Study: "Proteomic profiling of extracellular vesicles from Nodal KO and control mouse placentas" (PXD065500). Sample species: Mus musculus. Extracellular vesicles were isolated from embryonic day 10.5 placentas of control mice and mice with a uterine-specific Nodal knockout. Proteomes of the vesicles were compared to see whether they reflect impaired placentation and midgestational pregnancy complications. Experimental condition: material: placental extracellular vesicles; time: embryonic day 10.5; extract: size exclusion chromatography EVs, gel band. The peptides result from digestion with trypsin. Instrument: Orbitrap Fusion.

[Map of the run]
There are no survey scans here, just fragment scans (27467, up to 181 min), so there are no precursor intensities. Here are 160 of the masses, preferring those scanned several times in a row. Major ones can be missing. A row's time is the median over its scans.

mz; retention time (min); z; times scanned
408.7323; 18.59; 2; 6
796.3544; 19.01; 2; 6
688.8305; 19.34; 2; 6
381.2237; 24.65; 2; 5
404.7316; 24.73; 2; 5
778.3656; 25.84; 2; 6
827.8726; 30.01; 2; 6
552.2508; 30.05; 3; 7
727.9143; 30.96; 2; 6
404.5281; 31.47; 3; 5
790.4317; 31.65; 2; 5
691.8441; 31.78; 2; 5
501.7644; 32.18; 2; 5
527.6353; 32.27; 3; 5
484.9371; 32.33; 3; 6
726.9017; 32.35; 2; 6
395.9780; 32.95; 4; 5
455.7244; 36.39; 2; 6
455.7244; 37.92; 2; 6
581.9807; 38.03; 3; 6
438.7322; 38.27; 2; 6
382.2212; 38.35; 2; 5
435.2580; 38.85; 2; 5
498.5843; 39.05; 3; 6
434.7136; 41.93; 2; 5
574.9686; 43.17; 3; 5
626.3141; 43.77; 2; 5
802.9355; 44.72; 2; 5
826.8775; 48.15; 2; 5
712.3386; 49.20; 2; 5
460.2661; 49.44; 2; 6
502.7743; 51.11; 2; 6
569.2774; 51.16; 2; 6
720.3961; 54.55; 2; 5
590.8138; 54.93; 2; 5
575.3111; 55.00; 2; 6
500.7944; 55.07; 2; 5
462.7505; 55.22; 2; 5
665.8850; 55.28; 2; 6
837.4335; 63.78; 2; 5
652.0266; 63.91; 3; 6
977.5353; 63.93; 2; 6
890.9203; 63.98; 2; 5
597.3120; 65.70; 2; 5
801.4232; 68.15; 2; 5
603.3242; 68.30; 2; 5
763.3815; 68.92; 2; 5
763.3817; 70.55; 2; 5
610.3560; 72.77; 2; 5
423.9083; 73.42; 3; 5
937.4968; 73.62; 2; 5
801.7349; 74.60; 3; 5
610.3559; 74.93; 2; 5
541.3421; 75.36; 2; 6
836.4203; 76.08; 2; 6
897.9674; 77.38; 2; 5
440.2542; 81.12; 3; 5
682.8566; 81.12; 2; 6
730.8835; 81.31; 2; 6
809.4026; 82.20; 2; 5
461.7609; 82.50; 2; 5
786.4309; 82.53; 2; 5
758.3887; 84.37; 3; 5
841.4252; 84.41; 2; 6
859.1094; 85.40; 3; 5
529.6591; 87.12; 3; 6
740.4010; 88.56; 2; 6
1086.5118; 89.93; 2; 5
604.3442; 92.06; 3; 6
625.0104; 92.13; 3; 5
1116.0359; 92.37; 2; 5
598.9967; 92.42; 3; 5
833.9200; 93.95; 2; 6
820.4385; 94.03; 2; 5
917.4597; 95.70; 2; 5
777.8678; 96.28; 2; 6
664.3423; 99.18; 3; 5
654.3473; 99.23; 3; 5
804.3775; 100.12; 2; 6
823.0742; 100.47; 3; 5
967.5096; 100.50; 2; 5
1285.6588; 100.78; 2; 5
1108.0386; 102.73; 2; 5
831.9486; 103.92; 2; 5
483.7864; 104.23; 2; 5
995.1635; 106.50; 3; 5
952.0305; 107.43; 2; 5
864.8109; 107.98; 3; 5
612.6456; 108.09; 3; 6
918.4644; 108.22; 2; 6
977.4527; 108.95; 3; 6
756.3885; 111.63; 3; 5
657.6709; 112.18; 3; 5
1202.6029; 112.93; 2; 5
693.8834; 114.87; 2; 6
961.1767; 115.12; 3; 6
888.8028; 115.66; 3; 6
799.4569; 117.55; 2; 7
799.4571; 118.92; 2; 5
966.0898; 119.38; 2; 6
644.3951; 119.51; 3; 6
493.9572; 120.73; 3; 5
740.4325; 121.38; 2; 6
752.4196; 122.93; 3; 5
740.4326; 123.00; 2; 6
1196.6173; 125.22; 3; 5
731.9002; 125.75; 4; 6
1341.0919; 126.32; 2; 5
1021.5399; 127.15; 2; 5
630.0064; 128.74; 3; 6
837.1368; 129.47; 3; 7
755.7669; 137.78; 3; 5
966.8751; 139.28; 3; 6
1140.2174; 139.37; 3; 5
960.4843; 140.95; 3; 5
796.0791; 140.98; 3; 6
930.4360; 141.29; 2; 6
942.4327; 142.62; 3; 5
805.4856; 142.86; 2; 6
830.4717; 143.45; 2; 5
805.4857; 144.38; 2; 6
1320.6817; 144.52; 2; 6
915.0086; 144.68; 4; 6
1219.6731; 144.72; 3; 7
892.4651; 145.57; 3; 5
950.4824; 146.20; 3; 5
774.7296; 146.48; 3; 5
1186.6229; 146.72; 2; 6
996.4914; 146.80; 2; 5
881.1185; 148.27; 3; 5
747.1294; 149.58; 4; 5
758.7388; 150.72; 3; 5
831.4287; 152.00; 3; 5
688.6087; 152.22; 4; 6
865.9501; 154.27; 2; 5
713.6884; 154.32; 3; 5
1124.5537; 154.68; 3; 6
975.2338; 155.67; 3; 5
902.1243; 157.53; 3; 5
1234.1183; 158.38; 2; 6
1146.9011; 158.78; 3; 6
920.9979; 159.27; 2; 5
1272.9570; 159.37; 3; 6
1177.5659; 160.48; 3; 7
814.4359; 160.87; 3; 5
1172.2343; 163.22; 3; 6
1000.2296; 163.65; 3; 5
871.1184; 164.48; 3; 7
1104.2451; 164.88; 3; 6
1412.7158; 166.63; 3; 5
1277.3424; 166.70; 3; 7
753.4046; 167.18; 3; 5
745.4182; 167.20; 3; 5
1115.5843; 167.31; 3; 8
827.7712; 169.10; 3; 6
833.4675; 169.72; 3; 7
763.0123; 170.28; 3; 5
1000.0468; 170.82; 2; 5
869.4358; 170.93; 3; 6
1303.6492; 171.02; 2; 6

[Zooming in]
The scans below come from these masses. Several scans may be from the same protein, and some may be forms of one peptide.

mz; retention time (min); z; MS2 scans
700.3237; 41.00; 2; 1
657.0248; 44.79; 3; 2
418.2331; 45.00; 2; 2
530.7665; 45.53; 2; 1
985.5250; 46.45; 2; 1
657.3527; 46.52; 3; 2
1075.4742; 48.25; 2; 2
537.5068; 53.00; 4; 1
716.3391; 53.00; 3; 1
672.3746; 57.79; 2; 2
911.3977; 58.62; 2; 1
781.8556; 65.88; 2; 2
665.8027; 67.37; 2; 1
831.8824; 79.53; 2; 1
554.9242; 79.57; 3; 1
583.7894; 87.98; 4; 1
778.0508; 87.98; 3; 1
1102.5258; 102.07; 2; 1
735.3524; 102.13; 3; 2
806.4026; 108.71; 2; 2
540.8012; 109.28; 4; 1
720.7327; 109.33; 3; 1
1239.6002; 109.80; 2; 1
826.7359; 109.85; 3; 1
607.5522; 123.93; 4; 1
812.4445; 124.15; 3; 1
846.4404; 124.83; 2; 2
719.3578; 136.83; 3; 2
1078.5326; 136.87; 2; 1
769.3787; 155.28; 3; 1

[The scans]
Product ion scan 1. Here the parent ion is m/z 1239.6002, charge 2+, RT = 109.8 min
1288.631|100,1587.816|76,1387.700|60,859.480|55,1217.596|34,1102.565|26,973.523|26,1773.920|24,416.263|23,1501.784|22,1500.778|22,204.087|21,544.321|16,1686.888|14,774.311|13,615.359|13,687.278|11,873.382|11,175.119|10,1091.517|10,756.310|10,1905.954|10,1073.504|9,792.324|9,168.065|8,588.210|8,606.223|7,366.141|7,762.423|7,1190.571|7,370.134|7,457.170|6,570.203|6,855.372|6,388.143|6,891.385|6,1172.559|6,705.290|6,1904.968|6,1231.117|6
Labelled peaks:
175.119	y1
416.263	y4
544.321	y5
615.359	y6
687.278	b8-17
762.423	y7
774.311	b9-17
859.480	y8
873.382	b10-17
973.523	y9
1073.504	b12-17
1102.565	y10
1172.559	b13-17
1217.596	y11
1288.631	y12
1387.700	y13
1500.778	y14
1501.784	y14 iso1
1587.816	y15
1686.888	y16
1773.920	y17
1904.968	y18
1905.954	y18 iso1
Rank 1: VSNGAGSMSVSLVADENPFAQGALR picked at isotope +1 (prob. 0.90)
Protein: Gelsolin (Gsn, P13020)

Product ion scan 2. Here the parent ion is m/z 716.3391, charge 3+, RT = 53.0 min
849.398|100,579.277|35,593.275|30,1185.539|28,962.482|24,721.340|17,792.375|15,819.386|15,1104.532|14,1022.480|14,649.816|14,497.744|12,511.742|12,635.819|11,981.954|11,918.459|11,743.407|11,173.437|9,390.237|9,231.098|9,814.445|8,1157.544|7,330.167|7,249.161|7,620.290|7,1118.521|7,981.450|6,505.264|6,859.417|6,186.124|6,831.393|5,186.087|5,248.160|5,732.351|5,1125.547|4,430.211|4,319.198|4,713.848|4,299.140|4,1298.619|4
Labelled peaks:
186.124	b2
248.160	y2
319.198	y3
390.237	y4
430.211	b7(2+)
505.264	y5
511.742	b8(2+)
593.275	b9(2+)
620.290	y6
649.816	b10(2+)
713.848	b12(2+)
721.340	y7
792.375	y8
831.393	y9-18
849.398	y9
859.417	b7
962.482	y10
981.450	y17(2+)
981.954	y17(2+) iso1
1022.480	b8
1125.547	y11
1157.544	a9
1185.539	b9
1298.619	b10
Rank 1: GKENRLC[+58.0055]YYIGATDDAATK (prob. 0.90)
Protein: Mesencephalic astrocyte-derived neurotrophic factor (Manf, Q9CXI5)

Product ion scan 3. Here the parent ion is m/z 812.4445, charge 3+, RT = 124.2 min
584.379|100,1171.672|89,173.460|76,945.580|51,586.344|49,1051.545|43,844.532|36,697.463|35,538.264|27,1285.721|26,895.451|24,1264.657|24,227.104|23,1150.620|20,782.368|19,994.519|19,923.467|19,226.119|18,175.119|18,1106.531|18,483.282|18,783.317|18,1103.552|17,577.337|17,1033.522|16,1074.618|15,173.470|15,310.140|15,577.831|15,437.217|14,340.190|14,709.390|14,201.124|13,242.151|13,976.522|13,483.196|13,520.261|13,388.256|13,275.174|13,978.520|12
Labelled peaks:
226.119	b3
227.104	int PE
242.151	int LQ
275.174	y2
340.190	int PEL
388.256	y3
437.217	b6-18
538.264	b7-18
577.337	y10-18(2+)
577.831	y10-17(2+)
584.379	y5
586.344	y10(2+)
697.463	y6
782.368	b9
844.532	y7
895.451	b10
945.580	y8
976.522	b11-18
994.519	b11
1051.545	b12
1074.618	y9
1150.620	b13
1171.672	y10
1264.657	b14
1285.721	y11
Rank 1: AGPAGTTPELVGVNPETFLPVLQK (prob. 0.99)
Protein: Two pore channel protein 2 (Tpcn2, Q8BWC0)

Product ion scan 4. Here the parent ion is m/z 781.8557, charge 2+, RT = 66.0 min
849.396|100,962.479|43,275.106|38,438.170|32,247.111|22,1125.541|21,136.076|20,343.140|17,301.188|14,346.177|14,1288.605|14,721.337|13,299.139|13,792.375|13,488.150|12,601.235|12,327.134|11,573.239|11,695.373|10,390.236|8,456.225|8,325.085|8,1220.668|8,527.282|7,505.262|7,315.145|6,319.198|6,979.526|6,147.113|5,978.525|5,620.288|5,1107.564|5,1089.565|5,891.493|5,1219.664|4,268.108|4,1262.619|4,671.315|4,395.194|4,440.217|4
Relative to scan 2, the neutral mass is about 584.30 Da lighter. Recurring here: that scan's y4, y5, y6, y7, y8, y9, y10 and y11. Shifted by that mass: that scan's b8 to 438.170 (b3 here), b9 to 601.235 (b4 here).
Labelled peaks:
136.076	imm. Y
147.113	y1
247.111	a2
275.106	b2
299.139	int YY-28
301.188	y3-18
319.198	y3
325.085	int C[+58.0055]Y
327.134	int YY
390.236	y4
438.170	b3
440.217	int YYI
488.150	int C[+58.0055]YY
505.262	y5
573.239	a4
601.235	b4
620.288	y6
721.337	y7
792.375	y8
849.396	y9
962.479	y10
1125.541	y11
1288.605	y12
Rank 1: LC[+58.0055]YYIGATDDAATK (prob. 0.90)
Protein: Mesencephalic astrocyte-derived neurotrophic factor (Manf, Q9CXI5)

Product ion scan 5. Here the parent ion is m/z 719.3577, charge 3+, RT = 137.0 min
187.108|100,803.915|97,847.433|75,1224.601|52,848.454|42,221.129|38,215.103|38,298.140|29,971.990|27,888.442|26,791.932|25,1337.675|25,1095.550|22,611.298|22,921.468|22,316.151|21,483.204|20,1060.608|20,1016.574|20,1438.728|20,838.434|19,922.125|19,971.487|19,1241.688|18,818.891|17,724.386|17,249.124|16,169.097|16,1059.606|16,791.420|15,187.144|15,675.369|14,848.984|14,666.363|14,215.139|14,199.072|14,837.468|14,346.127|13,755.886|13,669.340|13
Labelled peaks:
169.097	int PA
187.108	a2
187.144	int TI-28
215.103	b2
215.139	int TI
221.129	int TF-28
249.124	int TF
298.140	b3-18
316.151	b3
483.204	y3
611.298	y4
669.340	y10(2+)
724.386	y5
803.915	y13(2+)
837.468	y6
838.434	y14-18(2+)
847.433	y14(2+)
971.487	y16(2+)
971.990	y16(2+) iso1
1095.550	y8
1224.601	y9
1337.675	y10
1438.728	y11
Rank 1: DVTFSPATIEEELIKFC[+58.0055]R (prob. 0.90)
Protein: Mesencephalic astrocyte-derived neurotrophic factor (Manf, Q9CXI5)

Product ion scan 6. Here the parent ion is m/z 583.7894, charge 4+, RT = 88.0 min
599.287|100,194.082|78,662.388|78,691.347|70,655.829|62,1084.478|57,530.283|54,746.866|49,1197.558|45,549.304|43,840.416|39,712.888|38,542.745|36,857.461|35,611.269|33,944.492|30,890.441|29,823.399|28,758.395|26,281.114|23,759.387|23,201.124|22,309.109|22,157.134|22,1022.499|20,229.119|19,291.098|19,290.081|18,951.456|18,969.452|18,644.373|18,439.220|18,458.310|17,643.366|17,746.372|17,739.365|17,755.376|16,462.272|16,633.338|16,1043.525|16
Labelled peaks:
201.124	int IS
229.119	int LD
290.081	int C[+58.0055]Q
439.220	y3
462.272	b4
542.745	y9(2+)
549.304	b5
599.287	y10(2+)
611.269	y5
644.373	b6-18
655.829	y11(2+)
662.388	b6
691.347	y12(2+)
739.365	y6
746.372	y13-18(2+)
746.866	b13(2+)
755.376	y13(2+)
823.399	b7
840.416	y7
951.456	b8
969.452	y8
1022.499	b9
1084.478	y9
1197.558	y10
Rank 1: KYGISLC[+58.0055]QAILDETKGDYEK (prob. 0.90)
Protein: Annexin A1 (Anxa1, P10107)

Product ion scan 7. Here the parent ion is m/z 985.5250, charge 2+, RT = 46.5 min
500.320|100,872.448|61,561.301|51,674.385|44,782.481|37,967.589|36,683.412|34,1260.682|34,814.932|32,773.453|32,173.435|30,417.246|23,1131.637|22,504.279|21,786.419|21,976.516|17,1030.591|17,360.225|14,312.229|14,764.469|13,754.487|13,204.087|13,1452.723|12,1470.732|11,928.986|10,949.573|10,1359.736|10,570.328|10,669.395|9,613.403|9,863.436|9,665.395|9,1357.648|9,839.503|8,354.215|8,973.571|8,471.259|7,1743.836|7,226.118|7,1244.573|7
Labelled peaks:
226.118	int PQ
354.215	int PQK
500.320	y4
613.403	y5
786.419	y15(2+)
814.932	y16(2+)
863.436	y17-18(2+)
872.448	y17(2+)
928.986	y18(2+)
973.571	y9
976.516	p-18(2+)
1030.591	y10
1131.637	y11
1260.682	y12
1357.648	b14
1452.723	b15-18
1470.732	b15
Rank 1: LLN[Deamidated]GPDVETGTSTAIPQKK (prob. 0.99)
Protein: Putative divalent cation/proton antiporter TMEM165 (Tmem165, P52875)

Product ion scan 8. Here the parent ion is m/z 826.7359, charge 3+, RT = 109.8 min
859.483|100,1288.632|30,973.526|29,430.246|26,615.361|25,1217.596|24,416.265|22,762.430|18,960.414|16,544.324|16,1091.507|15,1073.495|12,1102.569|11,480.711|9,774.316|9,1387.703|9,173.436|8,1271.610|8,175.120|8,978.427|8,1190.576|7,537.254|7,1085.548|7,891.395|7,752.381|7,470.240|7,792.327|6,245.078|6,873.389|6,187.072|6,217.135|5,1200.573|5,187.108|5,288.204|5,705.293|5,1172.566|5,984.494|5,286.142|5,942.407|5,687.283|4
Labelled peaks:
175.120	y1
187.072	int AD
187.108	b2
245.078	int DE
286.142	int VAD
288.204	y2
416.265	y4
430.246	y8(2+)
544.324	y5
615.361	y6
687.283	b8-17
762.430	y7
774.316	b9-17
859.483	y8
873.389	b10-17
960.414	b11-17
973.526	y9
1073.495	b12-17
1085.548	y10-17
1102.569	y10
1172.566	b13-17
1200.573	y11-17
1217.596	y11
1271.610	y12-17
1288.632	y12
1387.703	y13
Rank 1: VSNGAGSMSVSLVADENPFAQGALR picked at isotope +1 (prob. 0.90)
Protein: Gelsolin (Gsn, P13020)

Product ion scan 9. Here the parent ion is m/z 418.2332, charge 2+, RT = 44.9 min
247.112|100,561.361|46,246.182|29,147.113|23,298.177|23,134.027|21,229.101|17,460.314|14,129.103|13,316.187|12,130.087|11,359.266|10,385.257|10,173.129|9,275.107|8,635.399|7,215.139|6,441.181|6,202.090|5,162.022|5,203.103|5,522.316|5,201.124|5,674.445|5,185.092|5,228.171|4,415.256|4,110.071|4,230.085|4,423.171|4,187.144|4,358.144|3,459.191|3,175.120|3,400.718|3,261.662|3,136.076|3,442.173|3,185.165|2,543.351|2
Labelled peaks:
129.103	y1-18
130.087	y1-17
134.027	a1
147.113	y1
185.092	int TT-18
187.144	int LT-28
203.103	int TT
215.139	int LT
228.171	y2-18
246.182	y2
247.112	a2
275.107	b2
298.177	int LTT-18
316.187	int LTT
358.144	b3-18
359.266	y3
415.256	int TTIV
459.191	b4-18
460.314	y4
543.351	y5-18
561.361	y5
674.445	y6
Rank 1: C[+58.0055]LTTIVK (prob. 0.90)
Protein: Annexin A1 (Anxa1, P10107)

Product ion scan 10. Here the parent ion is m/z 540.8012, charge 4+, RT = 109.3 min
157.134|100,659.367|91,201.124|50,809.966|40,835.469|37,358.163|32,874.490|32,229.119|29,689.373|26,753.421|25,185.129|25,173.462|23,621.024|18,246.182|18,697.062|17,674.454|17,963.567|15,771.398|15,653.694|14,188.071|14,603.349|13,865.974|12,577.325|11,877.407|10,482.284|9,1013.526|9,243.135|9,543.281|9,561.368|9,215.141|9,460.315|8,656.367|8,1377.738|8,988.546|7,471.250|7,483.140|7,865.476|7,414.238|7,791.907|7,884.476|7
Relative to scan 9, this peptide measures about 1324.72 Da heavier. The peaks in common include that scan's y2, y4, y5 and y6.
Labelled peaks:
157.134	a2
185.129	b2
201.124	int LD-28
215.141	int LT
229.119	int LD
243.135	int LE
246.182	y2
358.163	int DLE
414.238	int LKGD
460.315	y4
471.250	int LDLE
482.284	y8(2+)
561.368	y5
603.349	y10(2+)
621.024	y16(3+)
659.367	y17(3+)
674.454	y6
689.373	y12(2+)
697.062	y18(3+)
753.421	y13(2+)
791.907	b14-17(2+)
809.966	y14(2+)
835.469	y7
865.476	y15-18(2+)
865.974	y15-17(2+)
874.490	y15(2+)
963.567	y8
988.546	y17(2+)
1377.738	y12
Rank 1: ALDLELKGDIEKC[+58.0055]LTTIVK (prob. 0.90)
Protein: Annexin A1 (Anxa1, P10107)

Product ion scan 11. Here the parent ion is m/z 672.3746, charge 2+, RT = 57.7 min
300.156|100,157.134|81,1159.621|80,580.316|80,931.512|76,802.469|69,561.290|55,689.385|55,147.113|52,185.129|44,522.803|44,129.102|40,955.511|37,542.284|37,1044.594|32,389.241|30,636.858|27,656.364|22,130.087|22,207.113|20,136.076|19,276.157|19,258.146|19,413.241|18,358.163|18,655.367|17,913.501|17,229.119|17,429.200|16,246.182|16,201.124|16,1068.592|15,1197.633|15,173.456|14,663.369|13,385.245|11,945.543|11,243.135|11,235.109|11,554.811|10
Against scan 10, this peptide measures about 816.44 Da lighter. The peaks in common include that scan's b2. Moved by the same mass, divided by the ion's charge: scan 10's y12 to 561.290 (y5 here), y17(2+) to 580.316 (y10(2+) here).
Labelled peaks:
129.102	y1-18
130.087	y1-17
147.113	y1
157.134	a2
185.129	b2
201.124	int LD-28
229.119	int LD
243.135	int LE
258.146	y2-18
276.157	y2
300.156	b3
358.163	int DLE
385.245	a4
389.241	y3
413.241	b4
522.803	y9(2+)
542.284	b5
561.290	y5
580.316	y10(2+)
636.858	y11(2+)
655.367	b6
663.369	p-18(2+)
689.385	y6
802.469	y7
913.501	y8-18
931.512	y8
955.511	b9
1044.594	y9
1068.592	b10
1159.621	y10
1197.633	b11
Rank 1: ALDLELKGDIEK (prob. 0.99)
Protein: Annexin A1 (Anxa1, P10107)

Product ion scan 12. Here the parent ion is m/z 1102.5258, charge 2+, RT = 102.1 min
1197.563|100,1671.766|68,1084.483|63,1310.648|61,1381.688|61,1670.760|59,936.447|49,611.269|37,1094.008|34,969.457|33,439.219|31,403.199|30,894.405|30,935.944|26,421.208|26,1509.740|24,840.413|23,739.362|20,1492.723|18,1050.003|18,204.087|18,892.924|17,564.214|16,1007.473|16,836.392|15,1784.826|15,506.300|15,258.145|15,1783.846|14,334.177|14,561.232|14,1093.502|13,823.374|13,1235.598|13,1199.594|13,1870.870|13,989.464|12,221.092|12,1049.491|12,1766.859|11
Relative to scan 6, the neutral mass is about 128.09 Da lighter. Recurring here: that scan's y3, y5, y6, y7, y8, y9 and y10. Shifted by that mass: that scan's b4 to 334.177 (b3 here), b5 to 421.208 (b4 here), b8 to 823.374 (b7 here), b9 to 894.405 (b8 here).
Labelled peaks:
221.092	b2
258.145	y2-18
334.177	b3
403.199	b4-18
421.208	b4
439.219	y3
611.269	y5
739.362	y6
823.374	b7
840.413	y7
894.405	b8
935.944	y16(2+)
936.447	y16(2+) iso1
969.457	y8
1084.483	y9
1094.008	p-17(2+)
1197.563	y10
1235.598	b11
1310.648	y11
1381.688	y12
1492.723	y13-17
1509.740	y13
1670.760	y14
1671.766	y14 iso1
1783.846	y15
1784.826	y15 iso1
1870.870	y16
Rank 1: YGISLC[+58.0055]QAILDETKGDYEK (prob. 0.90)
Protein: Annexin A1 (Anxa1, P10107)

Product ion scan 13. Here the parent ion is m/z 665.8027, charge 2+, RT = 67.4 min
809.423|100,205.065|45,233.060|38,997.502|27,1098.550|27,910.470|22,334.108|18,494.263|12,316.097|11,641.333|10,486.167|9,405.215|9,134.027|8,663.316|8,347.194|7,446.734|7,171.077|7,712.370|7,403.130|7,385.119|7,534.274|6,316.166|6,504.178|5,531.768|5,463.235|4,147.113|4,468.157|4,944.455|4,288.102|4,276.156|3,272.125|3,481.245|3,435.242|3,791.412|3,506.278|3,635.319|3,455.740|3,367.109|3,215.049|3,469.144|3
Labelled peaks:
134.027	a1
147.113	y1
205.065	a2
215.049	b2-18
233.060	b2
276.156	y2
316.097	b3-18
316.166	int PAF
334.108	b3
347.194	y3
403.130	b4-18
405.215	y7(2+)
446.734	y8-18(2+)
455.740	y8(2+)
463.235	int PAFF
494.263	y4
504.178	b5-18
534.274	int PAFFA
641.333	y5
663.316	int PAFFAE
712.370	y6
791.412	y7-18
809.423	y7
910.470	y8
997.502	y9
1098.550	y10
Rank 1: C[+58.0055]ATSTPAFFAEK (prob. 0.90)
Protein: Annexin A1 (Anxa1, P10107)

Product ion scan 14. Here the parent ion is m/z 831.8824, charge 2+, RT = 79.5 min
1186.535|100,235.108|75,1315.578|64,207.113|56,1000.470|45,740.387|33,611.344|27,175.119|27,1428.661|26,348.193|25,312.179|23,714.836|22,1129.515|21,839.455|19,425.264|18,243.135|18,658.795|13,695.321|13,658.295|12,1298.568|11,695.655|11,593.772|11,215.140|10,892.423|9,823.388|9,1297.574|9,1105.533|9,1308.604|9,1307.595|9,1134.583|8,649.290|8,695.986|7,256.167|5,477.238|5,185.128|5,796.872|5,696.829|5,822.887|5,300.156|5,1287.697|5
Labelled peaks:
175.119	y1
207.113	a2
215.140	int LE-28
235.108	b2
243.135	int LE
300.156	int LEG
312.179	y2
348.193	b3
425.264	y3
477.238	b4
593.772	y9(2+)
611.344	y4
649.290	y10-18(2+)
658.295	y10(2+)
658.795	y10(2+) iso1
714.836	y11(2+)
740.387	y5
822.887	p-18(2+)
823.388	p-18(2+) iso1
839.455	y6
1000.470	y7
1129.515	y8
1186.535	y9
1297.574	y10-18
1298.568	y10-18 iso1
1315.578	y10
1428.661	y11
Rank 1: AYLEGEC[+58.0055]VEWLHR (prob. 0.90)
Protein: H-2 class I histocompatibility antigen, D-B alpha chain (H2-D1, P01899) (or a close relative)

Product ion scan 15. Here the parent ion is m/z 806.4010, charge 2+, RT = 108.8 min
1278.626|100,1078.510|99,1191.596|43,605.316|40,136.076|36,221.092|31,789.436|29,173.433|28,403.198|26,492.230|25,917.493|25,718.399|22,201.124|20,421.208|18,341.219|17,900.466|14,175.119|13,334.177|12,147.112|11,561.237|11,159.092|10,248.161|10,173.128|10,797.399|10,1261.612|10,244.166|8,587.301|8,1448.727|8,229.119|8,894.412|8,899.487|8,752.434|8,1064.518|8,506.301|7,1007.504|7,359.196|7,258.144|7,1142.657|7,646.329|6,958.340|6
Compared with scan 12, the neutral mass is about 592.25 Da lighter. The peaks in common include scan 12's b2, b3, b4 and b8. Shifted by that mass: scan 12's y6 to 147.112 (y1 here), y7 to 248.161 (y2 here), y9 to 492.230 (y4 here), y10 to 605.316 (y5 here), y11 to 718.399 (y6 here).
Labelled peaks:
136.076	imm. Y
147.112	y1
173.128	int IS-28
201.124	int IS
221.092	b2
229.119	int LD
248.161	y2
258.144	int GIS
334.177	b3
359.196	y3-18
403.198	b4-18
421.208	b4
492.230	y4
587.301	y5-18
605.316	y5
718.399	y6
789.436	y7
797.399	p-18(2+)
894.412	b8
899.487	y8-18
900.466	y8-17
917.493	y8
1078.510	y9
1191.596	y10
1261.612	y11-17
1278.626	y11
1448.727	y13
Rank 1: YGISLC[+58.0055]QAILDETK (prob. 0.90)
Protein: Annexin A1 (Anxa1, P10107)

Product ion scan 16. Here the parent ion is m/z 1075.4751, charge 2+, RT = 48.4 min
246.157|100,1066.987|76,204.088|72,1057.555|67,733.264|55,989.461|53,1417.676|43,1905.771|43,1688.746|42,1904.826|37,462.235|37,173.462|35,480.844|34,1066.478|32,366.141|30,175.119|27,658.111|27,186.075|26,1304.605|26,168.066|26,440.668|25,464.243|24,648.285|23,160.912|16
Labelled peaks:
175.119	y1
246.157	y2
462.235	y4
648.285	y6
733.264	b6
989.461	y17(2+)
1066.478	p-18(2+)
1066.987	p-17(2+)
1304.605	y12
1417.676	y13
1688.746	b15
1904.826	b17
Rank 1: GDRC[+58.0055]QDLSVNQDLADTDAR (prob. 0.90)
Protein: Annexin A1 (Anxa1, P10107)

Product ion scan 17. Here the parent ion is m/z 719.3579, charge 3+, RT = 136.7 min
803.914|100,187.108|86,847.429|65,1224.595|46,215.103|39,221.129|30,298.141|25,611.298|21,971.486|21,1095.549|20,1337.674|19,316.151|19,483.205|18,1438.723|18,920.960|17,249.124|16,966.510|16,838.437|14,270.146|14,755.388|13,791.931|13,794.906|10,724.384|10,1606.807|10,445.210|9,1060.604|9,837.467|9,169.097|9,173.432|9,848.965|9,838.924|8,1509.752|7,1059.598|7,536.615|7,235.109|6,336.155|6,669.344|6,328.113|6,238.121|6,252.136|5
The same precursor as scan 5 and at about the same time. The peaks in common include scan 5's y8, y9, y10, y10(2+), y11, y13(2+), y14(2+) and y16(2+).
Labelled peaks:
169.097	int PA
187.108	a2
215.103	b2
221.129	int TF-28
235.109	int FS
249.124	int TF
252.136	int PAT-18
270.146	int PAT
298.141	b3-18
316.151	b3
336.155	int TFS
445.210	b4-18
483.205	y3
611.298	y4
669.344	y10(2+)
724.384	y5
755.388	y12(2+)
794.906	y13-18(2+)
803.914	y13(2+)
837.467	y6
838.924	y14-17(2+)
847.429	y14(2+)
920.960	y15(2+)
966.510	y7
971.486	y16(2+)
1095.549	y8
1224.595	y9
1337.674	y10
1438.723	y11
1509.752	y12
1606.807	y13
Rank 1: DVTFSPATIEEELIKFC[+58.0055]R (prob. 0.90)
Protein: Mesencephalic astrocyte-derived neurotrophic factor (Manf, Q9CXI5)

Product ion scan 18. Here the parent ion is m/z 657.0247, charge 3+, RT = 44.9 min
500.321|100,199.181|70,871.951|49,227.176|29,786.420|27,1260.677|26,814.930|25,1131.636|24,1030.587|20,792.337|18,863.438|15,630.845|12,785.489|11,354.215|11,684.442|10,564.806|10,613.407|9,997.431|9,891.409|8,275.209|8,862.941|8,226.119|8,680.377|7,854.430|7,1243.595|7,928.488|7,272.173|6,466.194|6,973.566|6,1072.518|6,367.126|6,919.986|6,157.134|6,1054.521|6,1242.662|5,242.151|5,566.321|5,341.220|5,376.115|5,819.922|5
Compared with scan 7, this peptide measures about 0.98 Da lighter. Shared peaks include that scan's y4, y5, y9, y10, y11, y12, y15(2+) and y16(2+). Moved by the same mass, divided by the ion's charge: scan 7's y17(2+) to 871.951, y18(2+) to 928.488.
Labelled peaks:
199.181	a2
226.119	int PQ
227.176	b2
242.151	y4-17(2+)
275.209	y2
341.220	b3
354.215	int PQK
500.321	y4
566.321	y11(2+)
613.407	y5
630.845	y12(2+)
680.377	y13(2+)
684.442	y6
785.489	y7
786.420	y15(2+)
814.930	y16(2+)
862.941	y17-18(2+)
863.438	y17-17(2+)
871.951	y17(2+)
919.986	y18-17(2+)
928.488	y18(2+)
973.566	y9
1030.587	y10
1131.636	y11
1242.662	y12-18
1260.677	y12
Rank 1: LLNGPDVETGTSTAIPQKK (prob. 0.99)
Protein: Putative divalent cation/proton antiporter TMEM165 (Tmem165, P52875)

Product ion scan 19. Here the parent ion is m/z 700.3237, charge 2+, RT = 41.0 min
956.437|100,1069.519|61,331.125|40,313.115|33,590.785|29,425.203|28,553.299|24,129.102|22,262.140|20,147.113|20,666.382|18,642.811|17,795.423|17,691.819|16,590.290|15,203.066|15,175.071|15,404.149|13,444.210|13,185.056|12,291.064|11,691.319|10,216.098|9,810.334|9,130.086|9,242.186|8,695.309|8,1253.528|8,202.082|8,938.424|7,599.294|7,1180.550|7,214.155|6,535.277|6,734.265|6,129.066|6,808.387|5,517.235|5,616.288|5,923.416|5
Labelled peaks:
129.102	y1-18
130.086	y1-17
147.113	y1
175.071	a2
185.056	b2-18
203.066	b2
216.098	int SQ
242.186	int LK
262.140	y2
291.064	int C[+58.0055]E
313.115	b3-18
331.125	b3
404.149	int IC[+58.0055]E
425.203	y3
444.210	b4
517.235	int IC[+58.0055]EL
553.299	y4
590.290	y9-18(2+)
590.785	y9-17(2+)
599.294	y9(2+)
642.811	y10(2+)
666.382	y5
691.319	p-18(2+)
691.819	p-18(2+) iso1
734.265	b6
795.423	y6
938.424	y7-18
956.437	y7
1069.519	y8
1180.550	y9-17
1253.528	b10
Rank 1: DSQIC[+58.0055]ELKYDK (prob. 0.90)
Protein: Mesencephalic astrocyte-derived neurotrophic factor (Manf, Q9CXI5)

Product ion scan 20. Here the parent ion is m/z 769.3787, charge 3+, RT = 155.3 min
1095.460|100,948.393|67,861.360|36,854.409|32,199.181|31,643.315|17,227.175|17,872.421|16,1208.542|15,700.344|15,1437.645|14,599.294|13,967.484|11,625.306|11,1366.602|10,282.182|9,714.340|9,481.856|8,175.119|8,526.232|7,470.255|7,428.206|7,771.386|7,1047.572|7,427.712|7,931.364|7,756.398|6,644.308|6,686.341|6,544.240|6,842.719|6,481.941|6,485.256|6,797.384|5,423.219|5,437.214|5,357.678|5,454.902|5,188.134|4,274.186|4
Labelled peaks:
175.119	y1
199.181	a2
227.175	b2
282.182	int LPA
485.256	y3
526.232	int TNYF
544.240	int PALC[+58.0055]T
599.294	y4
643.315	int PALC[+58.0055]TV
644.308	int PALC[+58.0055]TV iso1
700.344	y5
861.360	y6
931.364	y7-17
948.393	y7
1095.460	y8
1208.542	y9
1366.602	y11
1437.645	y12
Rank 1: LLPALC[+58.0055]TVAGTIFSC[+58.0055]TNYFR (prob. 0.90)
Protein: Choline/ethanolaminephosphotransferase 1 (Cept1, Q8BGS7)

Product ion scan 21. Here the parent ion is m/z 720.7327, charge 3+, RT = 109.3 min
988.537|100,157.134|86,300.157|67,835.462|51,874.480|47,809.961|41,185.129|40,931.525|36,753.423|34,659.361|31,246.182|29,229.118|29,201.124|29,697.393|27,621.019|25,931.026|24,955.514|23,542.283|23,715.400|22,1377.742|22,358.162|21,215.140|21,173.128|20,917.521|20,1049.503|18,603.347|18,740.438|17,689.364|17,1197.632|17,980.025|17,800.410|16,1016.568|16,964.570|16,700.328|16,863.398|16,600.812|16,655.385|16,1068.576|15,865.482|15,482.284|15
The same neutral mass as scan 10, in a different charge state and at about the same time. The peaks in common include that scan's y12, y12(2+), y13(2+), y14(2+), y15(2+), y16(3+), y17(2+) and y17(3+).
Labelled peaks:
157.134	a2
185.129	b2
201.124	int LD-28
215.140	int LT
229.118	int LD
246.182	y2
300.157	b3
358.162	int DLE
482.284	y8(2+)
542.283	b5
603.347	y10(2+)
621.019	y16(3+)
659.361	y17(3+)
689.364	y12(2+)
753.423	y13(2+)
800.410	b14(2+)
809.961	y14(2+)
835.462	y7
865.482	y15-18(2+)
874.480	y15(2+)
931.026	y16(2+)
931.525	y16(2+) iso1
955.514	b9
980.025	y17-17(2+)
988.537	y17(2+)
1197.632	b11
1377.742	y12
Rank 1: ALDLELKGDIEKC[+58.0055]LTTIVK (prob. 0.90)
Protein: Annexin A1 (Anxa1, P10107)

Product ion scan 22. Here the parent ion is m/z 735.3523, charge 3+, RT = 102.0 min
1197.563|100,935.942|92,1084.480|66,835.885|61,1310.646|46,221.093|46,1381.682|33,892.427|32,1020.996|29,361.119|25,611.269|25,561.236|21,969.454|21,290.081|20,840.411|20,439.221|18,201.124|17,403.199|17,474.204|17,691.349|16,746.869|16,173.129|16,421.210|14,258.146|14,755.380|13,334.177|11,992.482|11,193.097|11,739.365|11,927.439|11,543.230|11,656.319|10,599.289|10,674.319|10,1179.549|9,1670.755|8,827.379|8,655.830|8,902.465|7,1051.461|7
Same neutral mass as scan 12, in a different charge state and at about the same time. The peaks in common include scan 12's y7, y8, y9, y10, y11, y12, y14 and y16(2+).
Labelled peaks:
173.129	int IS-28
193.097	a2
201.124	int IS
221.093	b2
258.146	y2-18
290.081	int C[+58.0055]Q
334.177	b3
361.119	int C[+58.0055]QA
403.199	b4-18
421.210	b4
439.221	y3
474.204	int LC[+58.0055]QA
599.289	y10(2+)
611.269	y5
655.830	y11(2+)
691.349	y12(2+)
739.365	y6
746.869	y13-17(2+)
755.380	y13(2+)
827.379	y14-17(2+)
835.885	y14(2+)
840.411	y7
892.427	y15(2+)
935.942	y16(2+)
969.454	y8
992.482	y17(2+)
1020.996	y18(2+)
1084.480	y9
1179.549	y10-18
1197.563	y10
1310.646	y11
1381.682	y12
1670.755	y14
Rank 1: YGISLC[+58.0055]QAILDETKGDYEK (prob. 0.90)
Protein: Annexin A1 (Anxa1, P10107)

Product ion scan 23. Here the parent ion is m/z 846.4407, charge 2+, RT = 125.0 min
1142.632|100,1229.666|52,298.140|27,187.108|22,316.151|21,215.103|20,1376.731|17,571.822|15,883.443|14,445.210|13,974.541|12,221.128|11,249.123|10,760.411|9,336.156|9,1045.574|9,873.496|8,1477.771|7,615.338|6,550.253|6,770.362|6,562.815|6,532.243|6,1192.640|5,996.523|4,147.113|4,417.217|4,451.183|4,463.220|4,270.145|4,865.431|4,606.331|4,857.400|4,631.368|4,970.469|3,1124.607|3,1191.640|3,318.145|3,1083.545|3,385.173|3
Compared with scan 5, this peptide measures about 464.18 Da lighter. The peaks in common include scan 5's b2 and b3. Shifted by that mass: that scan's y4 to 147.113 (y1 here), y8 to 631.368 (y5 here), y9 to 760.411 (y6 here), y10 to 873.496 (y7 here), y11 to 974.541 (y8 here).
Labelled peaks:
147.113	y1
187.108	a2
215.103	b2
221.128	int TF-28
249.123	int TF
270.145	int PAT
298.140	b3-18
316.151	b3
318.145	int TFS-18
336.156	int TFS
445.210	b4-18
463.220	b4
532.243	b5-18
550.253	b5
562.815	y10-18(2+)
571.822	y10(2+)
606.331	y11-18(2+)
615.338	y11(2+)
631.368	y5
760.411	y6
873.496	y7
974.541	y8
1045.574	y9
1142.632	y10
1229.666	y11
1376.731	y12
1477.771	y13
Rank 1: DVTFSPATIEEELIK (prob. 0.99)
Protein: Mesencephalic astrocyte-derived neurotrophic factor (Manf, Q9CXI5)

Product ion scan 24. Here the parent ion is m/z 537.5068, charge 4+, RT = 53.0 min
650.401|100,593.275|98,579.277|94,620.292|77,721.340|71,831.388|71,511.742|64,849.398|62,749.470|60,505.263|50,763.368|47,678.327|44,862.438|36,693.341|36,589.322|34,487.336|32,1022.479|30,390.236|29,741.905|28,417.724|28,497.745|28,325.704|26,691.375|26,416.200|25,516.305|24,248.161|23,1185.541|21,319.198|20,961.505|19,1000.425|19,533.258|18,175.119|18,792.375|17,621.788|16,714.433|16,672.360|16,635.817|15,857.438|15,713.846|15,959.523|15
Same neutral mass as scan 2, in a different charge state and at about the same time. Recurring here: scan 2's y2, y3, y4, y5, y6, y7, y8 and y9.
Labelled peaks:
248.161	y2
319.198	y3
390.236	y4
416.200	y9-18(2+)
505.263	y5
511.742	b8(2+)
533.258	p-17(4+)
593.275	b9(2+)
620.292	y6
678.327	b11(2+)
713.846	b12(2+)
721.340	y7
792.375	y8
831.388	y9-18
849.398	y9
1022.479	b8
1185.541	b9
Rank 1: GKENRLC[+58.0055]YYIGATDDAATK (prob. 0.90)
Protein: Mesencephalic astrocyte-derived neurotrophic factor (Manf, Q9CXI5)

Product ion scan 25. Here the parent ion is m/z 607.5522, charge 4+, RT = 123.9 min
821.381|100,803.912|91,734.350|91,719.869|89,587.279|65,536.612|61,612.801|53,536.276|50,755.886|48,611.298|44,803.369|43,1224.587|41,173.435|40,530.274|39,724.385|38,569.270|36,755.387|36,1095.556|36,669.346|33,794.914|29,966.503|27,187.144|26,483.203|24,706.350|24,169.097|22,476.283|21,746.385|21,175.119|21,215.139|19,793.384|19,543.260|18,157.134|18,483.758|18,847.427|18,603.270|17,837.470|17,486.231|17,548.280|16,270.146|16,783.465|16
Relative to scan 17, this peptide measures about 271.13 Da heavier. Recurring here: scan 17's y6, y7, y8, y9, y10(2+), y12(2+), y13(2+) and y14(2+). Shifted by that mass: scan 17's b2 to 486.231 (b4 here), b3 to 587.279 (b5 here).
Labelled peaks:
169.097	int PA
175.119	y1
187.144	int TI-28
215.139	int TI
270.146	int PAT
483.203	y3
483.758	y7(2+)
486.231	b4
536.276	y13(3+)
536.612	y13(3+) iso1
548.280	y8(2+)
569.270	b5-18
587.279	b5
611.298	y4
612.801	y9(2+)
669.346	y10(2+)
706.350	a6
719.869	y11(2+)
724.385	y5
734.350	b6
746.385	y12-18(2+)
755.387	y12(2+)
755.886	y12(2+) iso1
793.384	a7
794.914	y13-18(2+)
803.369	b7-18
803.912	y13(2+)
821.381	b7
837.470	y6
847.427	y14(2+)
966.503	y7
1095.556	y8
1224.587	y9
Rank 1: DRDVTFSPATIEEELIKFC[+58.0055]R (prob. 0.90)
Protein: Mesencephalic astrocyte-derived neurotrophic factor (Manf, Q9CXI5)

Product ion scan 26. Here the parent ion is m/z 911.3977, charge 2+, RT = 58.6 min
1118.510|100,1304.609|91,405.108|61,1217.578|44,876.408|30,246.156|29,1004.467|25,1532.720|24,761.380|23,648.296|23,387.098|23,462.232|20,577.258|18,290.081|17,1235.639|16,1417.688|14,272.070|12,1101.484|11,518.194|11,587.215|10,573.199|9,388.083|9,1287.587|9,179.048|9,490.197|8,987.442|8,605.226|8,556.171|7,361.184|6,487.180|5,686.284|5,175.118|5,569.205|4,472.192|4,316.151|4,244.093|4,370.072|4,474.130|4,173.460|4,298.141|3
Relative to scan 16, this peptide measures about 328.15 Da lighter. The peaks in common include that scan's y1, y2, y4, y6, y12 and y13. Shifted by that mass: that scan's b6 to 405.108 (b3 here).
Labelled peaks:
175.118	y1
244.093	int QD
246.156	y2
272.070	b2-18
290.081	b2
298.141	int DLS-18
316.151	int DLS
361.184	y3
387.098	b3-18
388.083	b3-17
405.108	b3
462.232	y4
490.197	a4
518.194	b4
577.258	y5
587.215	b5-18
605.226	b5
648.296	y6
686.284	b6-18
761.380	y7
876.408	y8
987.442	y9-17
1004.467	y9
1101.484	y10-17
1118.510	y10
1217.578	y11
1287.587	y12-17
1304.609	y12
1417.688	y13
1532.720	y14
Rank 1: C[+58.0055]QDLSVNQDLADTDAR (prob. 0.90)
Protein: Annexin A1 (Anxa1, P10107)

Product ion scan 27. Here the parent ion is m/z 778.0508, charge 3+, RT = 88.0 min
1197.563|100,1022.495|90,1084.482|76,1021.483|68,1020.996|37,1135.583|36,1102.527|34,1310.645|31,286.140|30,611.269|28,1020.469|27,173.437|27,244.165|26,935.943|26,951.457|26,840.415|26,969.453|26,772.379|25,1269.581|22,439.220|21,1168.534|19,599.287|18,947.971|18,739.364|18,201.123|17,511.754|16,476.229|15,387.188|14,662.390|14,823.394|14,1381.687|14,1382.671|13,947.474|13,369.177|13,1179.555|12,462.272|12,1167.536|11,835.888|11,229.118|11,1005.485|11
Same neutral mass as scan 6, at another charge and at about the same time. Recurring here: that scan's y3, y5, y6, y7, y8, y9, y10 and y10(2+).
Labelled peaks:
201.123	int IS
229.118	int LD
439.220	y3
462.272	b4
511.754	b9(2+)
599.287	y10(2+)
611.269	y5
662.390	b6
739.364	y6
772.379	p-17(3+)
835.888	y14(2+)
840.415	y7
935.943	y16(2+)
947.474	b17(2+)
947.971	b17(2+) iso1
951.457	b8
969.453	y8
1020.996	y18(2+)
1021.483	y18(2+) iso1
1022.495	b9
1084.482	y9
1102.527	y19(2+)
1135.583	b10
1179.555	y10-18
1197.563	y10
1310.645	y11
1381.687	y12
1382.671	y12 iso1
Rank 1: KYGISLC[+58.0055]QAILDETKGDYEK (prob. 0.90)
Protein: Annexin A1 (Anxa1, P10107)

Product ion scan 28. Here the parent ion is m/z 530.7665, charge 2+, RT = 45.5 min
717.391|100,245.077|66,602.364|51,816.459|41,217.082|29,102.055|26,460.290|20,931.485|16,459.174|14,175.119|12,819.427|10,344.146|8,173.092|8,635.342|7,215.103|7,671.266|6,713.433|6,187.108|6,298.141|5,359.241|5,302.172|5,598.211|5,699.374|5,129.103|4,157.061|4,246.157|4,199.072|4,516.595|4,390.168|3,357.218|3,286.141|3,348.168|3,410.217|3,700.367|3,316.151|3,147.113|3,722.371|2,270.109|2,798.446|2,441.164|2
Labelled peaks:
102.055	a1
175.119	y1
187.108	int DV-28
215.103	int DV
217.082	a2
245.077	b2
316.151	a3
344.146	b3
441.164	b4-18
459.174	b4
602.364	y5
699.374	y6-18
700.367	y6-17
717.391	y6
798.446	y7-18
816.459	y7
931.485	y8
Rank 1: EDVDEGKIR (prob. 0.99)
Protein: Chromodomain-helicase-DNA-binding protein 8 (Chd8, Q09XV5)

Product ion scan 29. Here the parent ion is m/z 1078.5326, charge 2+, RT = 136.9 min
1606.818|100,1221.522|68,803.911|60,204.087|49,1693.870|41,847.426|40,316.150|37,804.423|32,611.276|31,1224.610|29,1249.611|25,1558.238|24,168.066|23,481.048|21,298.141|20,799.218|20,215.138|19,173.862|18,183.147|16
The same neutral mass as scan 5, in a different charge state and at about the same time. Shared peaks include that scan's b3, y9, y13(2+) and y14(2+).
Labelled peaks:
215.138	int TI
298.141	b3-18
316.150	b3
803.911	y13(2+)
804.423	y13(2+) iso1
847.426	y14(2+)
1224.610	y9
1606.818	y13
1693.870	y14
Rank 1: DVTFSPATIEEELIKFC[+58.0055]R (prob. 0.90)
Protein: Mesencephalic astrocyte-derived neurotrophic factor (Manf, Q9CXI5)

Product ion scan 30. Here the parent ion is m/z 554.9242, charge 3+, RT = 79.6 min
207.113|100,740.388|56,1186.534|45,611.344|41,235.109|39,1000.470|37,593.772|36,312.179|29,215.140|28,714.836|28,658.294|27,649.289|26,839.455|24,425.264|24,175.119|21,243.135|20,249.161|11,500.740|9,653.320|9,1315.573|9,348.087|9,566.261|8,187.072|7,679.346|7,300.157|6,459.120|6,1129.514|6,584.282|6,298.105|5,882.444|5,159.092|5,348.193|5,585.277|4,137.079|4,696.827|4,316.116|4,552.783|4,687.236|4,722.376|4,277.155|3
The same neutral mass as scan 14, at another charge and at about the same time. Shared peaks include that scan's y6, y7, y8, y9, y9(2+), y10, y10(2+) and y11(2+).
Labelled peaks:
159.092	imm. W
175.119	y1
187.072	int EG
207.113	a2
215.140	int LE-28
235.109	b2
243.135	int LE
249.161	int YL-28
277.155	int YL
298.105	int EGE-18
300.157	int LEG
312.179	y2
316.116	int EGE
348.087	int GEC[+58.0055]
348.193	b3
425.264	y3
500.740	y7(2+)
593.772	y9(2+)
611.344	y4
649.289	y10-18(2+)
658.294	y10(2+)
714.836	y11(2+)
722.376	y5-18
740.388	y5
839.455	y6
1000.470	y7
1129.514	y8
1186.534	y9
1315.573	y10
Rank 1: AYLEGEC[+58.0055]VEWLHR (prob. 0.90)
Protein: H-2 class I histocompatibility antigen, D-B alpha chain (H2-D1, P01899) (or a close relative)

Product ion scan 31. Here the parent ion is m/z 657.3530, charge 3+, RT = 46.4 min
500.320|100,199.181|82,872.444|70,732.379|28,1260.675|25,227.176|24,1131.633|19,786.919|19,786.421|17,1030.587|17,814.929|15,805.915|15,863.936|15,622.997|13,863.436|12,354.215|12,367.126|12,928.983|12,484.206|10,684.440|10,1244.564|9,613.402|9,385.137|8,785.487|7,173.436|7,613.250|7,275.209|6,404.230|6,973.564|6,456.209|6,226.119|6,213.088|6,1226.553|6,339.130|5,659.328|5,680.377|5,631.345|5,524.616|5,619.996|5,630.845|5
The same neutral mass as scan 7, at another charge and at about the same time. Shared peaks include that scan's y9, y10, y11, y12, y15(2+), y16(2+), y17(2+) and y18(2+).
Labelled peaks:
199.181	a2
213.088	int PD
226.119	int PQ
227.176	b2
275.209	y2
354.215	int PQK
385.137	int N[Deamidated]GPD
500.320	y4
613.402	y5
630.845	y12(2+)
631.345	y12(2+) iso1
680.377	y13(2+)
684.440	y6
785.487	y7
786.421	y15(2+)
786.919	y15(2+) iso1
805.915	y16-18(2+)
814.929	y16(2+)
863.436	y17-18(2+)
863.936	y17-17(2+)
872.444	y17(2+)
928.983	y18(2+)
973.564	y9
1030.587	y10
1131.633	y11
1260.675	y12
Rank 1: LLN[Deamidated]GPDVETGTSTAIPQKK (prob. 0.80)
Protein: Putative divalent cation/proton antiporter TMEM165 (Tmem165, P52875), if the peptide is right

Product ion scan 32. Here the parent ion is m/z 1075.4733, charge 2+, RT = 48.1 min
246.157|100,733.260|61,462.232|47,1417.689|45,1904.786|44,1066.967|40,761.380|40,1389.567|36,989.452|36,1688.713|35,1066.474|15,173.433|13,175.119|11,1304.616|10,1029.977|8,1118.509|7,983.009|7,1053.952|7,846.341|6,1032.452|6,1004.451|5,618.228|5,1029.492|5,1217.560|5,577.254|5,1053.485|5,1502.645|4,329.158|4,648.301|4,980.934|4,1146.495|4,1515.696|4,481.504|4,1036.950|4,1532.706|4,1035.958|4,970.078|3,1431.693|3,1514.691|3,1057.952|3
Same precursor as scan 16 and at about the same time. Recurring here: scan 16's b15, b17, y1, y2, y4, y12, y13 and y17(2+).
Labelled peaks:
175.119	y1
246.157	y2
329.158	b3
462.232	y4
577.254	y5
618.228	b5
648.301	y6
733.260	b6
761.380	y7
846.341	b7
980.934	y17-17(2+)
989.452	y17(2+)
1004.451	y9
1032.452	b9
1066.474	p-18(2+)
1066.967	p-17(2+)
1118.509	y10
1146.495	b10
1217.560	y11
1304.616	y12
1389.567	b12
1417.689	y13
1502.645	b13
1514.691	y14-18
1515.696	y14-17
1532.706	y14
1688.713	b15
1904.786	b17
Rank 1: GDRC[+58.0055]QDLSVNQDLADTDAR (prob. 0.90)
Protein: Annexin A1 (Anxa1, P10107)

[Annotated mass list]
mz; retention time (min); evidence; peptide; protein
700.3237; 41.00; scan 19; DSQIC[+58.0055]ELKYDK; Manf
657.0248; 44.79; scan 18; LLNGPDVETGTSTAIPQKK; Tmem165
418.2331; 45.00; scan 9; C[+58.0055]LTTIVK; Anxa1
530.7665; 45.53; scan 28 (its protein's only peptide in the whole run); EDVDEGKIR; Chd8 (rests on one peptide)
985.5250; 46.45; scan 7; LLN[Deamidated]GPDVETGTSTAIPQKK; Tmem165
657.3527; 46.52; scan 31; LLN[Deamidated]GPDVETGTSTAIPQKK (uncertain); Tmem165, if the peptide is right
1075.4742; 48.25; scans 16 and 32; GDRC[+58.0055]QDLSVNQDLADTDAR; Anxa1
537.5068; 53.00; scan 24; GKENRLC[+58.0055]YYIGATDDAATK; Manf
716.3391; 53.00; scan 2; GKENRLC[+58.0055]YYIGATDDAATK; Manf
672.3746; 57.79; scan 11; ALDLELKGDIEK; Anxa1
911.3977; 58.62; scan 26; C[+58.0055]QDLSVNQDLADTDAR; Anxa1
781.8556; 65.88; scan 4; LC[+58.0055]YYIGATDDAATK; Manf
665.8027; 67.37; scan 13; C[+58.0055]ATSTPAFFAEK; Anxa1
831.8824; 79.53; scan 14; AYLEGEC[+58.0055]VEWLHR; H2-D1 (or a close relative)
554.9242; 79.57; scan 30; AYLEGEC[+58.0055]VEWLHR; H2-D1 (or a close relative)
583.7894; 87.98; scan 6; KYGISLC[+58.0055]QAILDETKGDYEK; Anxa1
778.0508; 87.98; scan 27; KYGISLC[+58.0055]QAILDETKGDYEK; Anxa1
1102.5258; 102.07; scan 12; YGISLC[+58.0055]QAILDETKGDYEK; Anxa1
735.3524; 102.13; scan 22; YGISLC[+58.0055]QAILDETKGDYEK; Anxa1
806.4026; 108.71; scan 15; YGISLC[+58.0055]QAILDETK; Anxa1
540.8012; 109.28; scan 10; ALDLELKGDIEKC[+58.0055]LTTIVK; Anxa1
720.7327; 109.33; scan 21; ALDLELKGDIEKC[+58.0055]LTTIVK; Anxa1
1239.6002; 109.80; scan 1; VSNGAGSMSVSLVADENPFAQGALR picked at isotope +1; Gsn
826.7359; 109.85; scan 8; VSNGAGSMSVSLVADENPFAQGALR picked at isotope +1; Gsn
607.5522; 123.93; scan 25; DRDVTFSPATIEEELIKFC[+58.0055]R; Manf
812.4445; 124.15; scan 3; AGPAGTTPELVGVNPETFLPVLQK; Tpcn2
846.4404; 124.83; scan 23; DVTFSPATIEEELIK; Manf
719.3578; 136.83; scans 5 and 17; DVTFSPATIEEELIKFC[+58.0055]R; Manf
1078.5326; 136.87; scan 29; DVTFSPATIEEELIKFC[+58.0055]R; Manf
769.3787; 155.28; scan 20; LLPALC[+58.0055]TVAGTIFSC[+58.0055]TNYFR; Cept1

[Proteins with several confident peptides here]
- Scans 2, 4, 5, 17, 19, 23, 24, 25 and 29: 6 peptides of Mesencephalic astrocyte-derived neurotrophic factor (Manf, Q9CXI5). These scans cover residues 43-62, 66-84 and 110-120 of its 179 residues.
- Scans 6, 9, 10, 11, 12, 13, 15, 16, 21, 22, 26, 27 and 32: 9 peptides of Annexin A1 (Anxa1, P10107). These scans cover residues 186-204, 251-281 and 318-337 of its 346 residues.